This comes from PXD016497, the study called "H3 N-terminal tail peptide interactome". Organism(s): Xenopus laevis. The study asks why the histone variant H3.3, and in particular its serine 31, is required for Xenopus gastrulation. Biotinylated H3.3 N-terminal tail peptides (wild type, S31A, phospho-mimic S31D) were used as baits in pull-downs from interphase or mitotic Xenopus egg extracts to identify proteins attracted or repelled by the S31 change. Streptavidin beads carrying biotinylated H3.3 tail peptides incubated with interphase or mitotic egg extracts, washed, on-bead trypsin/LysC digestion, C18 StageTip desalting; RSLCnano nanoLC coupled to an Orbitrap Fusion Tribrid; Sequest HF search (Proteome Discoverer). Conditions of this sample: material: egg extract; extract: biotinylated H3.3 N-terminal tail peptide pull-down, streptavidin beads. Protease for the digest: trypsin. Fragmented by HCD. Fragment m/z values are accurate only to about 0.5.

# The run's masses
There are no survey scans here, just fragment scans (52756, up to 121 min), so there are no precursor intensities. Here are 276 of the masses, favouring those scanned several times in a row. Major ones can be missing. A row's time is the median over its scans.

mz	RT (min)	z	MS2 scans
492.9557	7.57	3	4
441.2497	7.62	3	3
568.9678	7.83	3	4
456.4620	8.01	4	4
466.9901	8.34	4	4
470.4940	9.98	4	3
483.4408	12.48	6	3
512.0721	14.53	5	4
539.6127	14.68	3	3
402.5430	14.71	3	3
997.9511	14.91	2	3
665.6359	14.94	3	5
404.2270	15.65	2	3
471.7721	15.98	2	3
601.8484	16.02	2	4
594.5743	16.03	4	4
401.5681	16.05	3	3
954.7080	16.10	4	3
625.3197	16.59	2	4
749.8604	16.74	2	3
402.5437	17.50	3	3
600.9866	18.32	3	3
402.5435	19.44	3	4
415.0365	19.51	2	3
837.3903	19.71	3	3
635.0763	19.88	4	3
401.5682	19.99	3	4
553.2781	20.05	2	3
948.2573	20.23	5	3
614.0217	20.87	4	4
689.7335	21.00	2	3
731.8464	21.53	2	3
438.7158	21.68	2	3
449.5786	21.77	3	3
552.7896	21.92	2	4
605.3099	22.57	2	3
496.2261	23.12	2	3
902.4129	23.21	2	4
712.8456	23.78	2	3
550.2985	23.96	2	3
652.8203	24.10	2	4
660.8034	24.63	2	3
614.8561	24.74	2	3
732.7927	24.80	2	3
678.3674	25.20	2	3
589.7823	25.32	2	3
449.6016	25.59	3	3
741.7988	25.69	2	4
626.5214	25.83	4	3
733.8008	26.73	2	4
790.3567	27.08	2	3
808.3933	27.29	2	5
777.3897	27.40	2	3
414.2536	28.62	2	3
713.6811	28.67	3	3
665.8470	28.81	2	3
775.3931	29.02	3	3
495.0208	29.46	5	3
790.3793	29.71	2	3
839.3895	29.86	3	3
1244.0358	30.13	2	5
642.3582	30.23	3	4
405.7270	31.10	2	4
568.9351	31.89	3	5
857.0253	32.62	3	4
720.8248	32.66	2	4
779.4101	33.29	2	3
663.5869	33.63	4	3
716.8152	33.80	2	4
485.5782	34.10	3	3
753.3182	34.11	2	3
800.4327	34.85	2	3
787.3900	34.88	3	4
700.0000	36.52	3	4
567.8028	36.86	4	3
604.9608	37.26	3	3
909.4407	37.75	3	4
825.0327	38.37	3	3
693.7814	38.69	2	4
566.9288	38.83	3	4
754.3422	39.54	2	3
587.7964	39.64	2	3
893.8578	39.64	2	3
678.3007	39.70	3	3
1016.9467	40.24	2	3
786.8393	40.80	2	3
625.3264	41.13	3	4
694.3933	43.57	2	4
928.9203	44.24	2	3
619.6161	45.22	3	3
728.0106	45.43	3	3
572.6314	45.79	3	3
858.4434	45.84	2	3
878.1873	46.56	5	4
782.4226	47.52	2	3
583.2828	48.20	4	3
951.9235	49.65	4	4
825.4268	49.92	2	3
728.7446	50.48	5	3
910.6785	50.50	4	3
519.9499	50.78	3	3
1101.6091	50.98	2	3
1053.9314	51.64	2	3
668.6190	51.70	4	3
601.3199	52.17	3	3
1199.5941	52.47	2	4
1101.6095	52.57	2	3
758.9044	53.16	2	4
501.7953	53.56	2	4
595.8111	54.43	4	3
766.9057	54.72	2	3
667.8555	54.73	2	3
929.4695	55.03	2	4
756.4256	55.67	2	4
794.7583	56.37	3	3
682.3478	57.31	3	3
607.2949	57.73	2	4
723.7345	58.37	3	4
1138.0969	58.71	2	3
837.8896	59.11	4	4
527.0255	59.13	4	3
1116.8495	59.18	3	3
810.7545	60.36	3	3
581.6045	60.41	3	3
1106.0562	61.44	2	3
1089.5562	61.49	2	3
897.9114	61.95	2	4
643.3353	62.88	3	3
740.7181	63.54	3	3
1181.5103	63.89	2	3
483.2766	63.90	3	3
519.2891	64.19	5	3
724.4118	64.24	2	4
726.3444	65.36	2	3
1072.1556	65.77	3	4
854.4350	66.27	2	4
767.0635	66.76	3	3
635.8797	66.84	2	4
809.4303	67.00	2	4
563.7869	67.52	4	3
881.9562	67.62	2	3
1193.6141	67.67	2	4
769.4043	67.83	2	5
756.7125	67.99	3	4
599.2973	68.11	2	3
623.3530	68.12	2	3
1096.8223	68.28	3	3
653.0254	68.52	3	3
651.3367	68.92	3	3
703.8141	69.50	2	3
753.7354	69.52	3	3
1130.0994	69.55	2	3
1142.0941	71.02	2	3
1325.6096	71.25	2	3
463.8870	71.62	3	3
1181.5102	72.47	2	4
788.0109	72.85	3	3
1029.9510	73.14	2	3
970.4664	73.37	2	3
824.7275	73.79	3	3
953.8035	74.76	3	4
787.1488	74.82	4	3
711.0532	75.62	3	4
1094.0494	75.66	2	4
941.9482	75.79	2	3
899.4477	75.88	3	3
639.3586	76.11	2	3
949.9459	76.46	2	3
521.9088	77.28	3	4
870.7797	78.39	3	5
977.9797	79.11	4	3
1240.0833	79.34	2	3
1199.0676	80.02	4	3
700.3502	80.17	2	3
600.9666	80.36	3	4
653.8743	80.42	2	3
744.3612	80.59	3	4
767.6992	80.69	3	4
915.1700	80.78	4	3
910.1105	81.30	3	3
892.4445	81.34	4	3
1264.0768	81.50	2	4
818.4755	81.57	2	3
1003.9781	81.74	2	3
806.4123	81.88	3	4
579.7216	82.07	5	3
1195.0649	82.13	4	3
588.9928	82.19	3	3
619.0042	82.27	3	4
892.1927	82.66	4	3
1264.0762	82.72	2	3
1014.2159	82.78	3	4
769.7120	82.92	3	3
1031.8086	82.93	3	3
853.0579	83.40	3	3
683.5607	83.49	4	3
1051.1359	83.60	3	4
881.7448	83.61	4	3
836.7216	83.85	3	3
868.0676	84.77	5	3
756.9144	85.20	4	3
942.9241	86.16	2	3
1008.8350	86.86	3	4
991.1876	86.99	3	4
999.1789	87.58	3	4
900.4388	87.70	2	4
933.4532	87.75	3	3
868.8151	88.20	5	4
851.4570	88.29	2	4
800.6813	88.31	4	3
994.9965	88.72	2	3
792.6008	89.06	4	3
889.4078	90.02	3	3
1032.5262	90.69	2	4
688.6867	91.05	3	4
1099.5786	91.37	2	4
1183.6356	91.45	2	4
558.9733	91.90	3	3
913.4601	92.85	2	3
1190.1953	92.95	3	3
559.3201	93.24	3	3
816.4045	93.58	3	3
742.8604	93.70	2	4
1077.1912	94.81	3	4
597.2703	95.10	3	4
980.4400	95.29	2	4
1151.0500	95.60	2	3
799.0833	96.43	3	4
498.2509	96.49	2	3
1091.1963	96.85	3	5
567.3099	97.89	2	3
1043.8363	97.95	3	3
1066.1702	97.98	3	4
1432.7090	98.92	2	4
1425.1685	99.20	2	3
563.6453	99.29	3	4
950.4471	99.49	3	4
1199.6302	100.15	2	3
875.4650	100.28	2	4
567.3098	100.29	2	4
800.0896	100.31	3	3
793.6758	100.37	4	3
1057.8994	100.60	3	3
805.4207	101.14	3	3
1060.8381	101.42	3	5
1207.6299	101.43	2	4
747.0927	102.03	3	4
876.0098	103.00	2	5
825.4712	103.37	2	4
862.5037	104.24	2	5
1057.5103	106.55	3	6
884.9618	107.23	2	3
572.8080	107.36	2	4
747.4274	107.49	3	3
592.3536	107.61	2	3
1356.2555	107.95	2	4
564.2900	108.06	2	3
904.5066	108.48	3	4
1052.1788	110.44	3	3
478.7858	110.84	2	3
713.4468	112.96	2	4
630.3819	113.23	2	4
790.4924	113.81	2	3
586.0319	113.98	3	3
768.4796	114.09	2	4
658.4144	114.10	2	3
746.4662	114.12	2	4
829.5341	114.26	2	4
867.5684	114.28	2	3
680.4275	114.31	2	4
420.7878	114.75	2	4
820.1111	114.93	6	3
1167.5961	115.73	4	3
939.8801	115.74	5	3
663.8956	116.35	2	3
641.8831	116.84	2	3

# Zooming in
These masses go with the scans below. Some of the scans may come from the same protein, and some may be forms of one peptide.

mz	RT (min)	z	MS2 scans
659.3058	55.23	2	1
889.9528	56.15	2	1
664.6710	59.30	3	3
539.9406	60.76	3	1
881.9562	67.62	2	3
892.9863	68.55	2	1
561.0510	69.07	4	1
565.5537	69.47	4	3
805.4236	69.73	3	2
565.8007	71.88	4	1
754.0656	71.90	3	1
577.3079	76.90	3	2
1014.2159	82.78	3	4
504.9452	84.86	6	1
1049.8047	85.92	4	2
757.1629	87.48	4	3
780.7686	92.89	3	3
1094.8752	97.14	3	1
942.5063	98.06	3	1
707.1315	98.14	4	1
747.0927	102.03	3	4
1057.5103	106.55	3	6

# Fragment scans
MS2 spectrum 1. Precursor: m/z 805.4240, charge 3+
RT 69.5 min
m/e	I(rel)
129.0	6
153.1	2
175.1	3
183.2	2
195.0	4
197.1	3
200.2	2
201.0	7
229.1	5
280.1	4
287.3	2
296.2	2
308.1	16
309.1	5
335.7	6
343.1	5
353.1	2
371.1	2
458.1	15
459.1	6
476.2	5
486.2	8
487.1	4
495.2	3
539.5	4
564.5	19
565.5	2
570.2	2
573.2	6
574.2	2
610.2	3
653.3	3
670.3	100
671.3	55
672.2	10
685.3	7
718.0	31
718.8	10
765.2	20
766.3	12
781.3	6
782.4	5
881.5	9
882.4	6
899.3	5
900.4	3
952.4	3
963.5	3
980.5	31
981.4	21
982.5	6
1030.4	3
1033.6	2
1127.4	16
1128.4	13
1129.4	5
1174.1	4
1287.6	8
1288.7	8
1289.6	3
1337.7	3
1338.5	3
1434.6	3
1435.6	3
Labelled peaks: 175.1 is y1, 476.2 is y4, 573.2 is y5, 287.3 is y5++, 670.3 is y6, 335.7 is y6++, 899.3 is y8, 1030.4 is y9, 1127.4 is y10, 564.5 is y10++, 1337.7 is y12, 1434.6 is y13, 718.0 is y13++, 200.2 is b2, 570.2 is b6, 685.3 is b7, 343.1 is b7++, 881.5 is b9, 980.5 is b10, 1287.6 is b13, 458.1 is y4-H2O, 653.3 is y6-NH3, 280.1 is b3-NH3, 765.2 is b8-NH3, 952.4 is a10, 459.1 is y4-H2O isotope, 574.2 is y5 isotope, 671.3 is y6 isotope, 766.3 is b8-NH3 isotope, 900.4 is y8 isotope, 981.4 is b10 isotope, 1128.4 is y10 isotope, 1288.7 is b13 isotope, 1338.5 is y12 isotope, 1435.6 is y13 isotope
Ranking: {"AKPSSVDPVVPPIPMNDPPPGFR": "very strong"}
From: Pyruvate carboxylase (LOC108715122, A0A1L8GCZ4)

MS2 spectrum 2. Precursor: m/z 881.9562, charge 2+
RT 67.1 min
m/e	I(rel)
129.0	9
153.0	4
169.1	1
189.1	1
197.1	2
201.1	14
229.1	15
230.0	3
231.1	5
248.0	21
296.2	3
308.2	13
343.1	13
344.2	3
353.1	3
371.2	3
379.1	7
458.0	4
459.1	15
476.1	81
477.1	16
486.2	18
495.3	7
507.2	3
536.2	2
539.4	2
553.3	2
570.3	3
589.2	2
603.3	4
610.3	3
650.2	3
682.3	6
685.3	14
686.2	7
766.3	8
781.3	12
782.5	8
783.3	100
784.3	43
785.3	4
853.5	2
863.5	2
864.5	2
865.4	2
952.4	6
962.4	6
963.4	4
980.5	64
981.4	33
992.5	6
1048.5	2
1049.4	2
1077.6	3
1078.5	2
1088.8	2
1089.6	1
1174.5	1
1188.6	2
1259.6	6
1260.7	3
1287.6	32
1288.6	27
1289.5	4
Compared with scan 1, this peptide measures about 651.35 Da lighter. The peaks in common include scan 1's b6, b7, b10 and b13. Moved by the same mass: that scan's y8 to 248.0 (y2 here), y9 to 379.1 (y3 here), y10 to 476.1 (y4 here), y12 to 686.2 (y6 here), y13 to 783.3 (y7 here).
Labelled peaks: 248.0 is y2, 379.1 is y3, 476.1 is y4, 589.2 is y5, 686.2 is y6, 783.3 is y7, 981.4 is y9, 570.3 is b6, 685.3 is b7, 980.5 is b10, 1077.6 is b11, 1174.5 is b12, 1287.6 is b13, 231.1 is y2-NH3, 458.0 is y4-H2O, 459.1 is y4-NH3, 766.3 is y7-NH3, 553.3 is b6-NH3, 863.5 is b9-H2O, 962.4 is b10-H2O, 952.4 is a10, 1259.6 is a13, 477.1 is y4 isotope, 784.3 is y7 isotope, 1288.6 is b13 isotope
Ranking: {"AKPSSVDPVVPPIPMND": "very strong"}
From: Pyruvate carboxylase (LOC108715122, A0A1L8GCZ4)

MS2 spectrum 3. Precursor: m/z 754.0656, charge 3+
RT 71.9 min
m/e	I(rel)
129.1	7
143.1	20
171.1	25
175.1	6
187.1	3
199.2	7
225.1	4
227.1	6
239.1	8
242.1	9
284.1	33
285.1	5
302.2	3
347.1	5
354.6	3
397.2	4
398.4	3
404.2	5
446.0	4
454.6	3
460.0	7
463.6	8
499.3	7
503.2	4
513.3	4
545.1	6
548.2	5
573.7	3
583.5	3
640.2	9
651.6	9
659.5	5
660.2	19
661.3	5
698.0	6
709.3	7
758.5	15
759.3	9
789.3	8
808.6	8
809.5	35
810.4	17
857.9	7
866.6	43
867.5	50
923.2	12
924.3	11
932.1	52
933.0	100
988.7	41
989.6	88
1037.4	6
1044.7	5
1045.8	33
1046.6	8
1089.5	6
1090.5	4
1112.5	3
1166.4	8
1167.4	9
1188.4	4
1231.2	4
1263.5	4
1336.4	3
Labelled peaks: 175.1 is y1, 347.1 is y3, 460.0 is y4, 660.2 is y6, 789.3 is y7, 499.3 is y9++, 1112.5 is y10, 758.5 is y13++, 809.5 is y14++, 866.6 is y15++, 932.1 is y16++, 988.7 is y17++, 1045.8 is y18++, 171.1 is b2, 284.1 is b3, 397.2 is b4, 1263.5 is b11, 857.9 is y15-H2O++, 923.2 is y16-H2O++, 143.1 is a2, 661.3 is y6 isotope
Ranking: {"GLLLMDTTFRDAHQ[+0.9840]SLLATR": "strong"}
From: Pyruvate carboxylase (LOC108715122, A0A1L8GCZ4)

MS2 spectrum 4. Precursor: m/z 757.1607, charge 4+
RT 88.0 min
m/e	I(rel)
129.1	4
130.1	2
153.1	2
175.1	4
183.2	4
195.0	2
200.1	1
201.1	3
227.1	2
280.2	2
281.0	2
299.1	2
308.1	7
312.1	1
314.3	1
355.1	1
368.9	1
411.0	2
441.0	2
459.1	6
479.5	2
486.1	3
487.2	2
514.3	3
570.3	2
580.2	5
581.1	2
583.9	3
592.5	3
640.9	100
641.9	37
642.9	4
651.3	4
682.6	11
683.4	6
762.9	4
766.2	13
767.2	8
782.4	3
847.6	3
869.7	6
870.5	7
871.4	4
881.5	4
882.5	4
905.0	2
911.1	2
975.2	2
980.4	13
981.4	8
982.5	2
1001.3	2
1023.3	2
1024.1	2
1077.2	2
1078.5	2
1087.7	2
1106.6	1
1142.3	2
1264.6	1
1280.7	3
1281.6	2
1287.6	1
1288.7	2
Compared with scan 1, the neutral mass is about 611.36 Da heavier. Shared peaks include scan 1's b6, b9, b10 and y1. Moved by the same mass: scan 1's y4 to 1087.7 (y9 here).
Labelled peaks: 175.1 is y1, 514.3 is y4, 1087.7 is y9, 975.2 is y17++, 682.6 is y18+++, 570.3 is b6, 782.4 is b8, 881.5 is b9, 980.4 is b10, 183.2 is b2-NH3, 981.4 is b10 isotope
Ranking: {"AKPSSVDPVVPPIPMNDPPPGFR[+0.9840]DILLR": "weak", "AKPSSVDPVVPPIPMN[+0.9840]DPPPGFRDILLR": "very weak"}
From: Pyruvate carboxylase (LOC108715122, A0A1L8GCZ4)

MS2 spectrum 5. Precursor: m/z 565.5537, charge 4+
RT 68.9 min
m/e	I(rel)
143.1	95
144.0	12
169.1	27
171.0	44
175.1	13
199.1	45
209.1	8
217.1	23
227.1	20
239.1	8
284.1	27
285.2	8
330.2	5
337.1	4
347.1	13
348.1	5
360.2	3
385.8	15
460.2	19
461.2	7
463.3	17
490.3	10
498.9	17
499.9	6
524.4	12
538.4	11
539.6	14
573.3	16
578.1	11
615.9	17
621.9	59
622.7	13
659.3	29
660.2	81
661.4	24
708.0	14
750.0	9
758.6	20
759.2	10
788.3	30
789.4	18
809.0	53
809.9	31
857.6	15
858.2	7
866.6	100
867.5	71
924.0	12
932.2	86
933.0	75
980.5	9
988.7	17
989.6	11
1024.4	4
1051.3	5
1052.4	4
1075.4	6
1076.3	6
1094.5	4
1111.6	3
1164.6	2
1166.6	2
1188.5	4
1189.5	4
Compared with scan 3, this peptide measures about 0.99 Da lighter. The peaks in common include that scan's y4, y6, y9++, y13++, y14++, y15++, y16++ and y17++.
Labelled peaks: 175.1 is y1, 347.1 is y3, 460.2 is y4, 573.3 is y5, 660.2 is y6, 788.3 is y7, 463.3 is y8++, 498.9 is y9++, 1111.6 is y10, 708.0 is y12++, 758.6 is y13++, 809.0 is y14++, 539.6 is y14+++, 866.6 is y15++, 578.1 is y15+++, 932.2 is y16++, 621.9 is y16+++, 988.7 is y17++, 171.0 is b2, 284.1 is b3, 199.1 is b4++, 330.2 is y3-NH3, 1094.5 is y10-NH3, 143.1 is a2, 461.2 is y4 isotope, 789.4 is y7 isotope
Ranking: {"GLLLMDTTFRDAHQSLLATR": "very strong"}
From: Pyruvate carboxylase (LOC108715122, A0A1L8GCZ4)

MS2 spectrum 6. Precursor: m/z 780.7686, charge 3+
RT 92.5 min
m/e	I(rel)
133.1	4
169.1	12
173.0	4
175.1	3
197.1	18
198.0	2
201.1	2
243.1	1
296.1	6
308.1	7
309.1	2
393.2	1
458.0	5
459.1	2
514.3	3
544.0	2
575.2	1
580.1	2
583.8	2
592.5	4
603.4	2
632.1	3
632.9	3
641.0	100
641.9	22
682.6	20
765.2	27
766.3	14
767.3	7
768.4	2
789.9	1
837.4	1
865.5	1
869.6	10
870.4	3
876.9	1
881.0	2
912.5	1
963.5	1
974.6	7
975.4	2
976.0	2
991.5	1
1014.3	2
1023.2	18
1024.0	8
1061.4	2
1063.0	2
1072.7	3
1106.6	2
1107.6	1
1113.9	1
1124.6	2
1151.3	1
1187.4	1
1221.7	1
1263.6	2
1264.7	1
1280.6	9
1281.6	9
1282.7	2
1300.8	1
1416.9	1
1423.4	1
Labelled peaks: 175.1 is y1, 201.1 is y3++, 514.3 is y4, 544.0 is y9++, 592.5 is y10++, 1280.6 is y11, 641.0 is y11++, 869.6 is y15++, 580.1 is y15+++, 974.6 is y17++, 1023.2 is y18++, 682.6 is y18+++, 1072.7 is y19++, 197.1 is b2, 296.1 is b3, 603.4 is b6, 169.1 is a2, 1281.6 is y11 isotope
Ranking: {"PVVPPIPMNDPPPGFRDILLR": "very strong"}
From: Pyruvate carboxylase (LOC108715122, A0A1L8GCZ4)

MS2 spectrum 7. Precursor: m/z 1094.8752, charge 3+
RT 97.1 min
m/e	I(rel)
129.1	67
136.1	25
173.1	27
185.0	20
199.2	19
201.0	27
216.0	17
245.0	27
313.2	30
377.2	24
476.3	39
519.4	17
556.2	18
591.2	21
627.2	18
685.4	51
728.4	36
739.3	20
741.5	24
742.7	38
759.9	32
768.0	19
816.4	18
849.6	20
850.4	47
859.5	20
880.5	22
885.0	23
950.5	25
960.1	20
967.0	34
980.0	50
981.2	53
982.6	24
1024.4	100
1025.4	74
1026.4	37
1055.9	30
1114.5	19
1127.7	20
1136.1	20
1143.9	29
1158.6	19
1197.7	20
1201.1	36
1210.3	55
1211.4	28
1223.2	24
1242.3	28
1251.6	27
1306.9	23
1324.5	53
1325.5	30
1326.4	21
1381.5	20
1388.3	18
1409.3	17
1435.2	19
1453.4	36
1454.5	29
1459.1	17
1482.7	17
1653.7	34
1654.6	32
Labelled peaks: 377.2 is y3, 476.3 is y4, 591.2 is y5, 1024.4 is y10, 1210.3 is y11, 1324.5 is y12, 1453.4 is y13, 1653.7 is y15, 313.2 is b3, 880.5 is b8, 685.4 is b12++, 1482.7 is b13, 980.0 is b17++, 1158.6 is b20++, 950.5 is y9-NH3, 1136.1 is y20-H2O++, 1025.4 is y10 isotope, 1211.4 is y11 isotope, 1325.5 is y12 isotope, 1454.5 is y13 isotope, 1654.6 is y15 isotope
Ranking: {"KIAPFVSHNFNNLFSLENWGGATFDVAMR": "strong"}
From: Pyruvate carboxylase (LOC108715122, A0A1L8GCZ4)

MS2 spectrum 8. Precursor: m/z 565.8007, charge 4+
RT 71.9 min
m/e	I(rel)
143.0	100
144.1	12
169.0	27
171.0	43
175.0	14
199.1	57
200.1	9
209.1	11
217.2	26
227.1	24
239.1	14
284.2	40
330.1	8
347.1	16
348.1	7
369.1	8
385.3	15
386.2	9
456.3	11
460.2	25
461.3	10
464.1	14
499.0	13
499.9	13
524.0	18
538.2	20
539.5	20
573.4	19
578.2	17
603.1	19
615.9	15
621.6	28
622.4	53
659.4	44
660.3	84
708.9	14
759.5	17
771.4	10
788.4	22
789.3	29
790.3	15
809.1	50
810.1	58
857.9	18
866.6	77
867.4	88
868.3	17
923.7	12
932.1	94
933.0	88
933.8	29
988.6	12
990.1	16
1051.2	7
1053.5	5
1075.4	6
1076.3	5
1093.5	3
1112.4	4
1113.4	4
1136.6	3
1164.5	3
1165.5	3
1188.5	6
Labelled peaks: 175.0 is y1, 347.1 is y3, 460.2 is y4, 573.4 is y5, 660.3 is y6, 788.4 is y7, 499.0 is y9++, 809.1 is y14++, 866.6 is y15++, 578.2 is y15+++, 932.1 is y16++, 988.6 is y17++, 171.0 is b2, 284.2 is b3, 199.1 is b4++, 330.1 is y3-NH3, 771.4 is y7-NH3, 1093.5 is y10-H2O, 143.0 is a2, 461.3 is y4 isotope
Ranking: {"GLLLMDTTFRDAHQSLLATR picked at isotope +1": "weak", "GLLLMDTTFRDAHQ[+0.9840]SLLATR": "very weak", "GLLLMDTTFR[+0.9840]DAHQSLLATR": "very weak"}
From: Pyruvate carboxylase (LOC108715122, A0A1L8GCZ4)

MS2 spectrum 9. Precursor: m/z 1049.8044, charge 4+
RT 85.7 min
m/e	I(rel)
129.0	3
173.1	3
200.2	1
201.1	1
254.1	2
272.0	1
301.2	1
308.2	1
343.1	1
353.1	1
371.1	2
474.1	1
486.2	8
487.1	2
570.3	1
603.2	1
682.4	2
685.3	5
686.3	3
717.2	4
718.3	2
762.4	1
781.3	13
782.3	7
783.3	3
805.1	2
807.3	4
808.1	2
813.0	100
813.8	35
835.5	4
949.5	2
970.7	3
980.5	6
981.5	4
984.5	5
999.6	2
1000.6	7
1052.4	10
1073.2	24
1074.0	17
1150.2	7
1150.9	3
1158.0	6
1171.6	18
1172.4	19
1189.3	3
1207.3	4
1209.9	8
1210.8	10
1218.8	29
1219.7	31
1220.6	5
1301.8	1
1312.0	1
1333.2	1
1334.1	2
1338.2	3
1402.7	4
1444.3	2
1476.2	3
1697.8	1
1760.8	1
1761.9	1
Relative to scan 1, this peptide measures about 1781.94 Da heavier. Recurring here: that scan's b6, b7 and b10.
Labelled peaks: 835.5 is y15++, 1073.2 is y19++, 1218.8 is y22++, 813.0 is y22+++, 1171.6 is y32+++, 570.3 is b6, 685.3 is b7, 980.5 is b10, 686.3 is b7 isotope, 981.5 is b10 isotope
Ranking: {"AKPSSVDPVVPPIPM[+15.9949]NDPPPGFRDILLREGPEGFAQAIR": "strong"}
From: Pyruvate carboxylase (LOC108715122, A0A1L8GCZ4)

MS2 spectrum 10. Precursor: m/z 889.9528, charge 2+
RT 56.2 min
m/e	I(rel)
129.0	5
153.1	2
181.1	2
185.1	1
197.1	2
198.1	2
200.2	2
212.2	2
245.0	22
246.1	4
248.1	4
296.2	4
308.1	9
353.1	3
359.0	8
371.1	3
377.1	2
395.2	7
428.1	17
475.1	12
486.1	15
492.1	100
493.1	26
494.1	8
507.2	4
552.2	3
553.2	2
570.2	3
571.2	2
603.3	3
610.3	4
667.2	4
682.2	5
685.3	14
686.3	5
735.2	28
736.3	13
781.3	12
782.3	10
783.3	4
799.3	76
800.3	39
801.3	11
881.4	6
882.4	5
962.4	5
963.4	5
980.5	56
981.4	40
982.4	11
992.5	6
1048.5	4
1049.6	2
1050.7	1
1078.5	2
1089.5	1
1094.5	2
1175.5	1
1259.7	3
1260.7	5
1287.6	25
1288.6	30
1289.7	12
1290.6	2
Relative to scan 2, the neutral mass is about 15.99 Da heavier. Shared peaks include that scan's b6, b7, b10, b13 and y2. Shifted by that mass: that scan's y3 to 395.2, y4 to 492.1, y7 to 799.3.
Labelled peaks: 248.1 is y2, 395.2 is y3, 492.1 is y4, 799.3 is y7, 200.2 is b2, 570.2 is b6, 685.3 is b7, 980.5 is b10, 1287.6 is b13, 377.1 is y3-H2O, 475.1 is y4-NH3, 781.3 is y7-H2O, 552.2 is b6-H2O, 667.2 is b7-H2O, 962.4 is b10-H2O, 1259.7 is a13, 493.1 is y4 isotope, 686.3 is b7 isotope, 800.3 is y7 isotope, 981.4 is b10 isotope
Ranking: {"AKPSSVDPVVPPIPM[+15.9949]ND": "very strong"}
From: Pyruvate carboxylase (LOC108715122, A0A1L8GCZ4)

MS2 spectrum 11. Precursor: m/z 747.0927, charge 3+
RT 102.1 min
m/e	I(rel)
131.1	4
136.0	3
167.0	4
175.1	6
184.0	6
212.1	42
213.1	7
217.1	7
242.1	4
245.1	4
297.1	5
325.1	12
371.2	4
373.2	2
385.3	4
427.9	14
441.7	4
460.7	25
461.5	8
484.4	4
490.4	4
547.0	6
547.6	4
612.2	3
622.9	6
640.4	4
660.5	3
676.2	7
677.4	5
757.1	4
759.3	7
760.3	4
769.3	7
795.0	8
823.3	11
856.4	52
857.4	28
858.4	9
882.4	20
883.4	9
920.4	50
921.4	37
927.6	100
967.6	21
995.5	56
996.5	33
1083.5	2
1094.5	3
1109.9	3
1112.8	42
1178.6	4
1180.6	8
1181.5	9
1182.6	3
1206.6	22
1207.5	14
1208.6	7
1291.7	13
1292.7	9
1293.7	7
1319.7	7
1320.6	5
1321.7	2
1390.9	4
Labelled peaks: 175.1 is y1, 676.2 is y5, 823.3 is y6, 920.4 is y7, 460.7 is y7++, 622.9 is y10++, 242.1 is b2, 371.2 is b3, 640.4 is b5, 769.3 is b6, 385.3 is b6++, 882.4 is b7, 441.7 is b7++, 995.5 is b8, 1206.6 is b10, 1319.7 is b11, 660.5 is b11++, 1291.7 is a11, 967.6 is b16-H2O++ or a8, 883.4 is b7 isotope, 921.4 is y7 isotope, 996.5 is b8 isotope, 1207.5 is b10 isotope, 1320.6 is b11 isotope
Ranking: {"LQELRELIPNIPFQM[+15.9949]LLR": "very strong"}
From: Pyruvate carboxylase (LOC108715122, A0A1L8GCZ4)

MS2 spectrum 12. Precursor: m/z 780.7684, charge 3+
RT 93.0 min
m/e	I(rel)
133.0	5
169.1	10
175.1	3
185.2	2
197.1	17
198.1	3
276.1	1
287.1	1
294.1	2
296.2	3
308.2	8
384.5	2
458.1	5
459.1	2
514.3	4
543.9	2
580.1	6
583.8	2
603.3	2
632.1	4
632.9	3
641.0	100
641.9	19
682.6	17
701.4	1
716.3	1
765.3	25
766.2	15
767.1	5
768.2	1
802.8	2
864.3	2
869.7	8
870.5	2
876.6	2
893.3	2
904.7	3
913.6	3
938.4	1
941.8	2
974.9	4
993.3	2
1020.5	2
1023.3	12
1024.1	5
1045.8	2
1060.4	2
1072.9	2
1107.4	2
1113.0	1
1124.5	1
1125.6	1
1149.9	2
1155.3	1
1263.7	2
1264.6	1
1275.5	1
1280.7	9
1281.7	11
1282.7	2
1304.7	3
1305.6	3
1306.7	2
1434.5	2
Same precursor as scan 6. Shared peaks include scan 6's y4, y11, y11++, y15++, y15+++, y18++, y18+++ and y19++.
Labelled peaks: 175.1 is y1, 514.3 is y4, 1280.7 is y11, 641.0 is y11++, 869.7 is y15++, 580.1 is y15+++, 1023.3 is y18++, 682.6 is y18+++, 1072.9 is y19++, 197.1 is b2, 296.2 is b3, 603.3 is b6, 169.1 is a2
Ranking: {"PVVPPIPMNDPPPGFRDILLR": "strong"}
From: Pyruvate carboxylase (LOC108715122, A0A1L8GCZ4)

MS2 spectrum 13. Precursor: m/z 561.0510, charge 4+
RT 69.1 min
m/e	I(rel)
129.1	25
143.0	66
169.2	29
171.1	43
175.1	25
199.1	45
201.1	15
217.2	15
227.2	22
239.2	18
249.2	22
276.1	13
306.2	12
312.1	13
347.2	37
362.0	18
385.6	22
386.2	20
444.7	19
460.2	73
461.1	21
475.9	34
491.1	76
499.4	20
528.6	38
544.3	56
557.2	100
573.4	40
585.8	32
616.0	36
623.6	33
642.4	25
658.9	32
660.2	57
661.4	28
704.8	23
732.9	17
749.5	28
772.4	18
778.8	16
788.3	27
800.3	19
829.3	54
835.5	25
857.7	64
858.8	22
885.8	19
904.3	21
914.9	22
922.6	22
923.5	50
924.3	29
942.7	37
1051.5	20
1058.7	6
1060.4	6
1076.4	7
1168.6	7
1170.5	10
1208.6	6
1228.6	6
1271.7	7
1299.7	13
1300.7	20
Labelled peaks: 175.1 is y1, 276.1 is y2, 347.2 is y3, 460.2 is y4, 573.4 is y5, 660.2 is y6, 788.3 is y7, 749.5 is y13++, 800.3 is y14++, 857.7 is y15++, 616.0 is y16+++, 171.1 is b2, 623.6 is b11++, 658.9 is b12++, 642.4 is y6-H2O, 1076.4 is y10-NH3, 1228.6 is b11-NH3, 143.0 is a2, 461.1 is y4 isotope, 661.4 is y6 isotope
Ranking: {"GLLLMDTTFRD[-18.0106]AHQSLLATR": "weak", "GLLLMDTT[-18.0106]FRDAHQSLLATR": "very weak", "GLLLMDT[-18.0106]TFRDAHQSLLATR": "very weak"}
From: Pyruvate carboxylase (LOC108715122, A0A1L8GCZ4)

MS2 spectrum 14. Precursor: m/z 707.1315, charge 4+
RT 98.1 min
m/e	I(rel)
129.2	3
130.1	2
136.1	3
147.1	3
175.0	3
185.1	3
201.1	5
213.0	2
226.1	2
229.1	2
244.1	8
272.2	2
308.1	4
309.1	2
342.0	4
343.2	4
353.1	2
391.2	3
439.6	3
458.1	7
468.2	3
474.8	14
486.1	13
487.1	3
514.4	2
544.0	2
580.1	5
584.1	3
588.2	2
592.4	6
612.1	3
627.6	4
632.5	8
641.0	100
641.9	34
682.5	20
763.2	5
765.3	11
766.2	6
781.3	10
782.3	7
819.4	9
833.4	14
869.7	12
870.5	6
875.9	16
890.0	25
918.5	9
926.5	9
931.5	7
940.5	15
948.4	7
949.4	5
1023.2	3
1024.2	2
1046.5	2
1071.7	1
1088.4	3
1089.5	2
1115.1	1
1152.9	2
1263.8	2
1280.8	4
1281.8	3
Against scan 6, this peptide measures about 485.21 Da heavier. Recurring here: scan 6's y1, y3++, y4, y10++, y11, y11++, y15++ and y18++. Moved by the same mass: scan 6's b3 to 781.3 (b8 here), b6 to 1088.4 (b11 here).
Labelled peaks: 175.0 is y1, 201.1 is y3++, 514.4 is y4, 592.4 is y10++, 1280.8 is y11, 641.0 is y11++, 869.7 is y15++, 1023.2 is y18++, 819.4 is y22+++, 185.1 is b2, 272.2 is b3, 486.1 is b5, 781.3 is b8, 1088.4 is b11, 353.1 is b4-H2O, 468.2 is b5-H2O, 244.1 is a3, 682.5 is y18+++ or b7, 487.1 is b5 isotope, 1089.5 is b11 isotope, 1281.8 is y11 isotope
Ranking: {"PSSVDPVVPPIPMNDPPPGFRDILLR": "very strong"}
From: Pyruvate carboxylase (LOC108715122, A0A1L8GCZ4)

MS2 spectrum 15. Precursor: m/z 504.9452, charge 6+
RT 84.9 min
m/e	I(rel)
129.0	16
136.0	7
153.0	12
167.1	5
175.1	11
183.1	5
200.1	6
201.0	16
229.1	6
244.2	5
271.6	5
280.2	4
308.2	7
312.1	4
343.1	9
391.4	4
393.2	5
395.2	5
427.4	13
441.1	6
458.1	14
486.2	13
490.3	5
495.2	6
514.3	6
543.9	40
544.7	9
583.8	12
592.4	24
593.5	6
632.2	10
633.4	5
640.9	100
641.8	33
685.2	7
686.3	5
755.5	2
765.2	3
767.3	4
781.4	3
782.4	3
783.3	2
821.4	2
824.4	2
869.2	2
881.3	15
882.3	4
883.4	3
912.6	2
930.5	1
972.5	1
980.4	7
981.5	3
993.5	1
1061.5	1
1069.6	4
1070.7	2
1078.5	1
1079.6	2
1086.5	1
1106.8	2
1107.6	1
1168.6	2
Compared with scan 14, this peptide measures about 199.13 Da heavier. Recurring here: that scan's y1, y3++, y4, y10++ and y11++. Shifted by that mass: scan 14's b5 to 685.2 (b7 here), b8 to 980.4 (b10 here).
Labelled peaks: 175.1 is y1, 201.0 is y3++, 514.3 is y4, 393.2 is y6++, 495.2 is y8++, 543.9 is y9++, 592.4 is y10++, 640.9 is y11++, 755.5 is y13++, 821.4 is y14++, 200.1 is b2, 685.2 is b7, 343.1 is b7++, 782.4 is b8, 881.3 is b9, 980.4 is b10, 183.1 is b2-NH3, 765.2 is b8-NH3, 783.3 is b8 isotope, 882.3 is b9 isotope, 981.5 is b10 isotope
Ranking: {"AKPSSVDPVVPPIPMNDPPPGFRDILLR": "very strong"}
From: Pyruvate carboxylase (LOC108715122, A0A1L8GCZ4)

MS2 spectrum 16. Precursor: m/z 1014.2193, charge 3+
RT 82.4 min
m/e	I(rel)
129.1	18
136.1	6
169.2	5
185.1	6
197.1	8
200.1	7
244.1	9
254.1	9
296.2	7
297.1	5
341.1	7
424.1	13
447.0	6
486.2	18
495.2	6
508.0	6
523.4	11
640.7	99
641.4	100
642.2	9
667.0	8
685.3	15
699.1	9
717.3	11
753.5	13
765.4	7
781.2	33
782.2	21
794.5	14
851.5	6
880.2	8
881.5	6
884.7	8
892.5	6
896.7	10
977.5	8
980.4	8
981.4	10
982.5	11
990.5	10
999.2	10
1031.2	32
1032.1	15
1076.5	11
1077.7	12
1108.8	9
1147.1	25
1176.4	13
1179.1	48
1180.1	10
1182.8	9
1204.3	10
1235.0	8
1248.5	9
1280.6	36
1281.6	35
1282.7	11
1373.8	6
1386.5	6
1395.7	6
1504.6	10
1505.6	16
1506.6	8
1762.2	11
Labelled peaks: 495.2 is y8++, 1280.6 is y11, 641.4 is y11++, 1395.7 is y12, 982.5 is y17++, 1031.2 is y18++, 1179.1 is y21++, 990.5 is y27+++, 200.1 is b2, 685.3 is b7, 881.5 is b9, 980.4 is b10, 1077.7 is b11, 765.4 is b8-NH3, 1281.6 is y11 isotope
Ranking: {"AKPSSVDPVVPPIPM[+15.9949]NDPPPGFRDILLR": "very weak"}
From: Pyruvate carboxylase (LOC108715122, A0A1L8GCZ4), if the peptide is right

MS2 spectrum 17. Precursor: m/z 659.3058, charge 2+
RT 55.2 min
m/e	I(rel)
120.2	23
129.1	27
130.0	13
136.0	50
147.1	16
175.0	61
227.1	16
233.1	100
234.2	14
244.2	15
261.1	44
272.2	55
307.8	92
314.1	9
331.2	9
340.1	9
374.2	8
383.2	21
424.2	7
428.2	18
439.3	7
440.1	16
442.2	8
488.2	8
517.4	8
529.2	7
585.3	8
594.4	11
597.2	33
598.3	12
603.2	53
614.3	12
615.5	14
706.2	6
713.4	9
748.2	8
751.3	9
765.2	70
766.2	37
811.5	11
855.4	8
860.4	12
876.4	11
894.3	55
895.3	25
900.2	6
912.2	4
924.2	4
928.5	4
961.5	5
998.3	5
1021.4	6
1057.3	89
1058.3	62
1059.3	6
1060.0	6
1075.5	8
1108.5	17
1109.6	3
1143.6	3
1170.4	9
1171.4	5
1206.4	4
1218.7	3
Labelled peaks: 175.0 is y1, 331.2 is y2, 614.3 is y4, 307.8 is y4++, 765.2 is y5, 383.2 is y5++, 894.3 is y6, 1057.3 is y7, 529.2 is y7++, 1170.4 is y8, 261.1 is b2, 424.2 is b3, 1143.6 is b8, 314.1 is y2-NH3, 597.2 is y4-NH3, 748.2 is y5-NH3, 233.1 is a2, 136.0 is Imm-Y, 598.3 is y4-NH3 isotope, 766.2 is y5 isotope, 895.3 is y6 isotope, 1058.3 is y7 isotope, 1171.4 is y8 isotope
Ranking: {"FLYEC[+47.9847]PWRR": "strong"}
From: Pyruvate carboxylase (LOC108715122, A0A1L8GCZ4)

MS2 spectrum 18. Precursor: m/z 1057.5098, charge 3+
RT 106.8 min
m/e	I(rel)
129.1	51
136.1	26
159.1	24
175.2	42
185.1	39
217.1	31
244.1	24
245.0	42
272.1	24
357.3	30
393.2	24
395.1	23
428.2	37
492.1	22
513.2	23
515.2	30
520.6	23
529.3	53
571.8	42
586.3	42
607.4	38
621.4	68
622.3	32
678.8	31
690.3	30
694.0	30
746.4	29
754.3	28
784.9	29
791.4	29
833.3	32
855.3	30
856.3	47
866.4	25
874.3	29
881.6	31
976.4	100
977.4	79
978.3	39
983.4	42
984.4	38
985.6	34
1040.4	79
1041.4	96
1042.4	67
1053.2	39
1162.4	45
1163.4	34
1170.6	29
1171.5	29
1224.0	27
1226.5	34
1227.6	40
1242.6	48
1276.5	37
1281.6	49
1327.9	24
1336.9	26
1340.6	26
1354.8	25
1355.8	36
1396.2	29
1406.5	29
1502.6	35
Labelled peaks: 175.2 is y1, 393.2 is y3, 607.4 is y5, 754.3 is y6, 855.3 is y7, 428.2 is y7++, 983.4 is y9, 1040.4 is y10, 520.6 is y10++, 1226.5 is y11, 1340.6 is y12, 185.1 is b2, 866.4 is b8, 621.4 is b11++, 1354.8 is b12, 492.1 is y4 or y9++, 159.1 is Imm-W
Ranking: {"IAPFVSHNFNNLFSLENWGGATFDVAM[+15.9949]R": "very strong"}
From: Pyruvate carboxylase (LOC108715122, A0A1L8GCZ4)

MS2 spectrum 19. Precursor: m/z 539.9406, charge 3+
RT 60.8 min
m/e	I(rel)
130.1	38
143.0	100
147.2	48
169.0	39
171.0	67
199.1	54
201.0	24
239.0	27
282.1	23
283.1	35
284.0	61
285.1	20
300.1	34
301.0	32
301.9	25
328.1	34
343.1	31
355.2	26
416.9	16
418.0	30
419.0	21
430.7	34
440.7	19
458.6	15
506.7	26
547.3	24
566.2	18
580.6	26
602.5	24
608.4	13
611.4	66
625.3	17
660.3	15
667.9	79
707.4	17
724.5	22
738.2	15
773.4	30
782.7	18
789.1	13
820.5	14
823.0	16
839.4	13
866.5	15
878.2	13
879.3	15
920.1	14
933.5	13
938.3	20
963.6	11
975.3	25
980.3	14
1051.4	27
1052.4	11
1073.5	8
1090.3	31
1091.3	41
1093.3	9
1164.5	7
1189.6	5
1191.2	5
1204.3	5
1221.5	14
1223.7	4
Relative to scan 5, the neutral mass is about 641.39 Da lighter. Shared peaks include that scan's b2. Shifted by that mass, divided by the ion's charge: scan 5's y7 to 147.2 (y1 here), y16++ to 611.4 (y10++ here).
Labelled peaks: 147.2 is y1, 355.2 is y3, 773.4 is y6, 975.3 is y8, 1090.3 is y9, 1221.5 is y10, 611.4 is y10++, 724.5 is y12++, 171.0 is b2, 1204.3 is y10-NH3, 625.3 is b6-H2O, 143.0 is a2, 284.0 is y2 or b3, 667.9 is y11++ or b12++
Ranking: {"GLLLMDTTFRDAHQ": "very strong"}
From: Pyruvate carboxylase (LOC108715122, A0A1L8GCZ4)

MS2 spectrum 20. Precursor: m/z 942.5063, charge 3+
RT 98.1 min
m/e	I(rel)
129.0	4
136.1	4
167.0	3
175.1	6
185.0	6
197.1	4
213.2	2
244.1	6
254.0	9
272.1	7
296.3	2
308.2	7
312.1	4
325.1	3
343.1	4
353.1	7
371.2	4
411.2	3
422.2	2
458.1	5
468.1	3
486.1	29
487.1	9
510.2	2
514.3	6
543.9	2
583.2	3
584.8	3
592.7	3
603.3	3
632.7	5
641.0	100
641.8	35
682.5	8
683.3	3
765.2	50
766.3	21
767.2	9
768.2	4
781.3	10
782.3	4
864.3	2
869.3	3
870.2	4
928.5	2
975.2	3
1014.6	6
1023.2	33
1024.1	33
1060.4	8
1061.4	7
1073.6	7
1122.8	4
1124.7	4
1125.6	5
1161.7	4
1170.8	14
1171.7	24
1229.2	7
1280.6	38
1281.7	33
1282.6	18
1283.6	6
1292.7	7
Same neutral mass as scan 14, at another charge and at about the same time. The peaks in common include that scan's b3, b5, b8, y1, y4, y11, y11++ and y18++.
Labelled peaks: 175.1 is y1, 514.3 is y4, 543.9 is y9++, 1280.6 is y11, 641.0 is y11++, 1023.2 is y18++, 682.5 is y18+++, 1170.8 is y21++, 185.0 is b2, 272.1 is b3, 371.2 is b4, 486.1 is b5, 583.2 is b6, 781.3 is b8, 167.0 is b2-H2O, 254.0 is b3-H2O, 353.1 is b4-H2O, 468.1 is b5-H2O, 244.1 is a3, 343.1 is a4, 458.1 is a5, 487.1 is b5 isotope, 782.3 is b8 isotope, 1281.7 is y11 isotope
Ranking: {"PSSVDPVVPPIPMNDPPPGFRDILLR": "very strong"}
From: Pyruvate carboxylase (LOC108715122, A0A1L8GCZ4)

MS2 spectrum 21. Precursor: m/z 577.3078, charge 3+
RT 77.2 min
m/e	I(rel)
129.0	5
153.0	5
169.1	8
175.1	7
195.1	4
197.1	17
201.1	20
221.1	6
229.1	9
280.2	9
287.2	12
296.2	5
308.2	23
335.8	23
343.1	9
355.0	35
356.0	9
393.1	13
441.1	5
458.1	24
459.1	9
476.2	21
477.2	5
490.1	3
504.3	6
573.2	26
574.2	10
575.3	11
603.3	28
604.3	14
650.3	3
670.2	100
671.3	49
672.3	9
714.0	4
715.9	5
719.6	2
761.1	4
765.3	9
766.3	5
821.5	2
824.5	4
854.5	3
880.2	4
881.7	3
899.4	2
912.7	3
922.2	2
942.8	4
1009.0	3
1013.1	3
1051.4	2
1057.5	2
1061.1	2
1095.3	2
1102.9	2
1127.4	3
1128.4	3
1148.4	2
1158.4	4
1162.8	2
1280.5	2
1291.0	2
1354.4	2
Compared with scan 12, the neutral mass is about 610.38 Da lighter. Recurring here: scan 12's b2, b3, b6 and y1. Moved by the same mass, divided by the ion's charge: scan 12's y11 to 670.2 (y6 here), y11++ to 335.8 (y6++ here).
Labelled peaks: 175.1 is y1, 476.2 is y4, 573.2 is y5, 287.2 is y5++, 670.2 is y6, 335.8 is y6++, 899.4 is y8, 1127.4 is y10, 197.1 is b2, 296.2 is b3, 393.1 is b4, 490.1 is b5, 603.3 is b6, 458.1 is y4-H2O, 169.1 is a2, 575.3 is a6, 459.1 is y4-H2O isotope, 477.2 is y4 isotope, 574.2 is y5 isotope, 604.3 is b6 isotope, 671.3 is y6 isotope, 1128.4 is y10 isotope
Ranking: {"PVVPPIPMNDPPPGFR": "very strong"}
From: Pyruvate carboxylase (LOC108715122, A0A1L8GCZ4)

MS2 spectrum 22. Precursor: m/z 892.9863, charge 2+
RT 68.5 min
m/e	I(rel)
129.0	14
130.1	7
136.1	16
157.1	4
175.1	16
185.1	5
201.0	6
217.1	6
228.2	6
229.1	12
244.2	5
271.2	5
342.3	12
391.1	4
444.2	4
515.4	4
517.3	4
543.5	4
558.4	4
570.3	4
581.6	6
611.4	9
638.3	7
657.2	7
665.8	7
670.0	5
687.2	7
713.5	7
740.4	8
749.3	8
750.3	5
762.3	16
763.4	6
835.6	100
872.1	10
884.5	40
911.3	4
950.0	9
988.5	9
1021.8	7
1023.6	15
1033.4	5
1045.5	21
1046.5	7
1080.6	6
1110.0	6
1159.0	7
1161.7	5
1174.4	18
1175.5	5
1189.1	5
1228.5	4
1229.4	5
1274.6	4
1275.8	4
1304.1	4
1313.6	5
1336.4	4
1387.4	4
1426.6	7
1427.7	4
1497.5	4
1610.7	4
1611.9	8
Labelled peaks: 175.1 is y1, 558.4 is y5, 762.3 is y7, 988.5 is y9, 1045.5 is y10, 1174.4 is y11, 665.8 is y12++, 835.6 is y15++, 229.1 is b2, 342.3 is b3, 611.4 is b5, 740.4 is b6, 1023.6 is b9, 1080.6 is b10, 1610.7 is b15, 157.1 is y1-H2O, 271.2 is y2-NH3, 1313.6 is y12-NH3, 201.0 is a2, 763.4 is y7 isotope, 1046.5 is y10 isotope, 1175.5 is y11 isotope
Ranking: {"DILLREGPEGFAQAIR": "very strong"}
From: Pyruvate carboxylase (LOC108715122, A0A1L8GCZ4)

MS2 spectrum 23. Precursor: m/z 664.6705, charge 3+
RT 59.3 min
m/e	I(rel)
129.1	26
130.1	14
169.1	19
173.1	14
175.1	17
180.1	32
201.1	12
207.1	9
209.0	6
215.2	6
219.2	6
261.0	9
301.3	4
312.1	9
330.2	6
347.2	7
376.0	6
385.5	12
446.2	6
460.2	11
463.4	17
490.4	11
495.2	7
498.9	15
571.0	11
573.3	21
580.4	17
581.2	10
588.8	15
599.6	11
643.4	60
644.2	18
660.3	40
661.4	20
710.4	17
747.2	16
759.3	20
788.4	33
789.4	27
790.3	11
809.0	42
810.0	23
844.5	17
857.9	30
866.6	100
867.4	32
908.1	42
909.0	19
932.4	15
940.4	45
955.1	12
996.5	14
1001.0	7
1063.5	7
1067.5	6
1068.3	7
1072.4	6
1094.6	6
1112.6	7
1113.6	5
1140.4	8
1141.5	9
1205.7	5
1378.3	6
Relative to scan 5, this peptide measures about 267.20 Da lighter. Recurring here: scan 5's y3, y4, y5, y6, y7, y8++, y14++ and y15++.
Labelled peaks: 175.1 is y1, 347.2 is y3, 460.2 is y4, 573.3 is y5, 660.3 is y6, 788.4 is y7, 463.4 is y8++, 809.0 is y14++, 866.6 is y15++, 940.4 is y16++, 261.0 is b2, 376.0 is b3, 1067.5 is b9, 710.4 is b12++, 330.2 is y3-NH3, 1094.6 is y10-NH3, 498.9 is b8++ or y9++, 996.5 is y9 or b8, 661.4 is y6 isotope
Ranking: {"LM[+15.9949]DTTFRDAHQSLLATR": "very strong"}
From: Pyruvate carboxylase (LOC108715122, A0A1L8GCZ4)

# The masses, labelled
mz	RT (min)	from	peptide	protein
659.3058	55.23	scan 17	FLYEC[+47.9847]PWRR	Pyruvate carboxylase (A0A1L8GCZ4)
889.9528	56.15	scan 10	AKPSSVDPVVPPIPM[+15.9949]ND	Pyruvate carboxylase (A0A1L8GCZ4)
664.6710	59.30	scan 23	LM[+15.9949]DTTFRDAHQSLLATR	Pyruvate carboxylase (A0A1L8GCZ4)
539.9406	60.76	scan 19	GLLLMDTTFRDAHQ	Pyruvate carboxylase (A0A1L8GCZ4)
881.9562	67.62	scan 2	AKPSSVDPVVPPIPMND	Pyruvate carboxylase (A0A1L8GCZ4)
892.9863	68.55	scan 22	DILLREGPEGFAQAIR	Pyruvate carboxylase (A0A1L8GCZ4)
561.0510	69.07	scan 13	GLLLMDTTFRD[-18.0106]AHQSLLATR (site uncertain)	Pyruvate carboxylase (A0A1L8GCZ4)
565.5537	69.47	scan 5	GLLLMDTTFRDAHQSLLATR	Pyruvate carboxylase (A0A1L8GCZ4)
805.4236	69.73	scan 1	AKPSSVDPVVPPIPMNDPPPGFR	Pyruvate carboxylase (A0A1L8GCZ4)
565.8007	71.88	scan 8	GLLLMDTTFRDAHQSLLATR picked at isotope +1 (modification uncertain)	Pyruvate carboxylase (A0A1L8GCZ4)
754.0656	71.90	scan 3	GLLLMDTTFRDAHQ[+0.9840]SLLATR	Pyruvate carboxylase (A0A1L8GCZ4)
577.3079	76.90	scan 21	PVVPPIPMNDPPPGFR	Pyruvate carboxylase (A0A1L8GCZ4)
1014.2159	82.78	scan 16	AKPSSVDPVVPPIPM[+15.9949]NDPPPGFRDILLR (only a guess)	Pyruvate carboxylase (A0A1L8GCZ4), if the peptide is right
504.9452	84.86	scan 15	AKPSSVDPVVPPIPMNDPPPGFRDILLR	Pyruvate carboxylase (A0A1L8GCZ4)
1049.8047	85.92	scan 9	AKPSSVDPVVPPIPM[+15.9949]NDPPPGFRDILLREGPEGFAQAIR	Pyruvate carboxylase (A0A1L8GCZ4)
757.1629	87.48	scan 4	AKPSSVDPVVPPIPMNDPPPGFR[+0.9840]DILLR (site uncertain)	Pyruvate carboxylase (A0A1L8GCZ4)
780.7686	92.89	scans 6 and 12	PVVPPIPMNDPPPGFRDILLR	Pyruvate carboxylase (A0A1L8GCZ4)
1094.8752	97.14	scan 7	KIAPFVSHNFNNLFSLENWGGATFDVAMR	Pyruvate carboxylase (A0A1L8GCZ4)
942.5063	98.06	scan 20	PSSVDPVVPPIPMNDPPPGFRDILLR	Pyruvate carboxylase (A0A1L8GCZ4)
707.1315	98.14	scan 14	PSSVDPVVPPIPMNDPPPGFRDILLR	Pyruvate carboxylase (A0A1L8GCZ4)
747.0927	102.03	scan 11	LQELRELIPNIPFQM[+15.9949]LLR	Pyruvate carboxylase (A0A1L8GCZ4)
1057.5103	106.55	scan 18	IAPFVSHNFNNLFSLENWGGATFDVAM[+15.9949]R	Pyruvate carboxylase (A0A1L8GCZ4)

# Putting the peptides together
- Scans 1, 2, 3, 4, 5, 6, 7, 8, 9, 10, 11, 12, 13, 14, 15, 17, 18, 19, 20, 21, 22 and 23: 15 peptides of Pyruvate carboxylase (LOC108715122, A0A1L8GCZ4). These scans cover residues 520-558, 562-581 and 589-644 of its 1177 residues. Scan 16 may belong here too.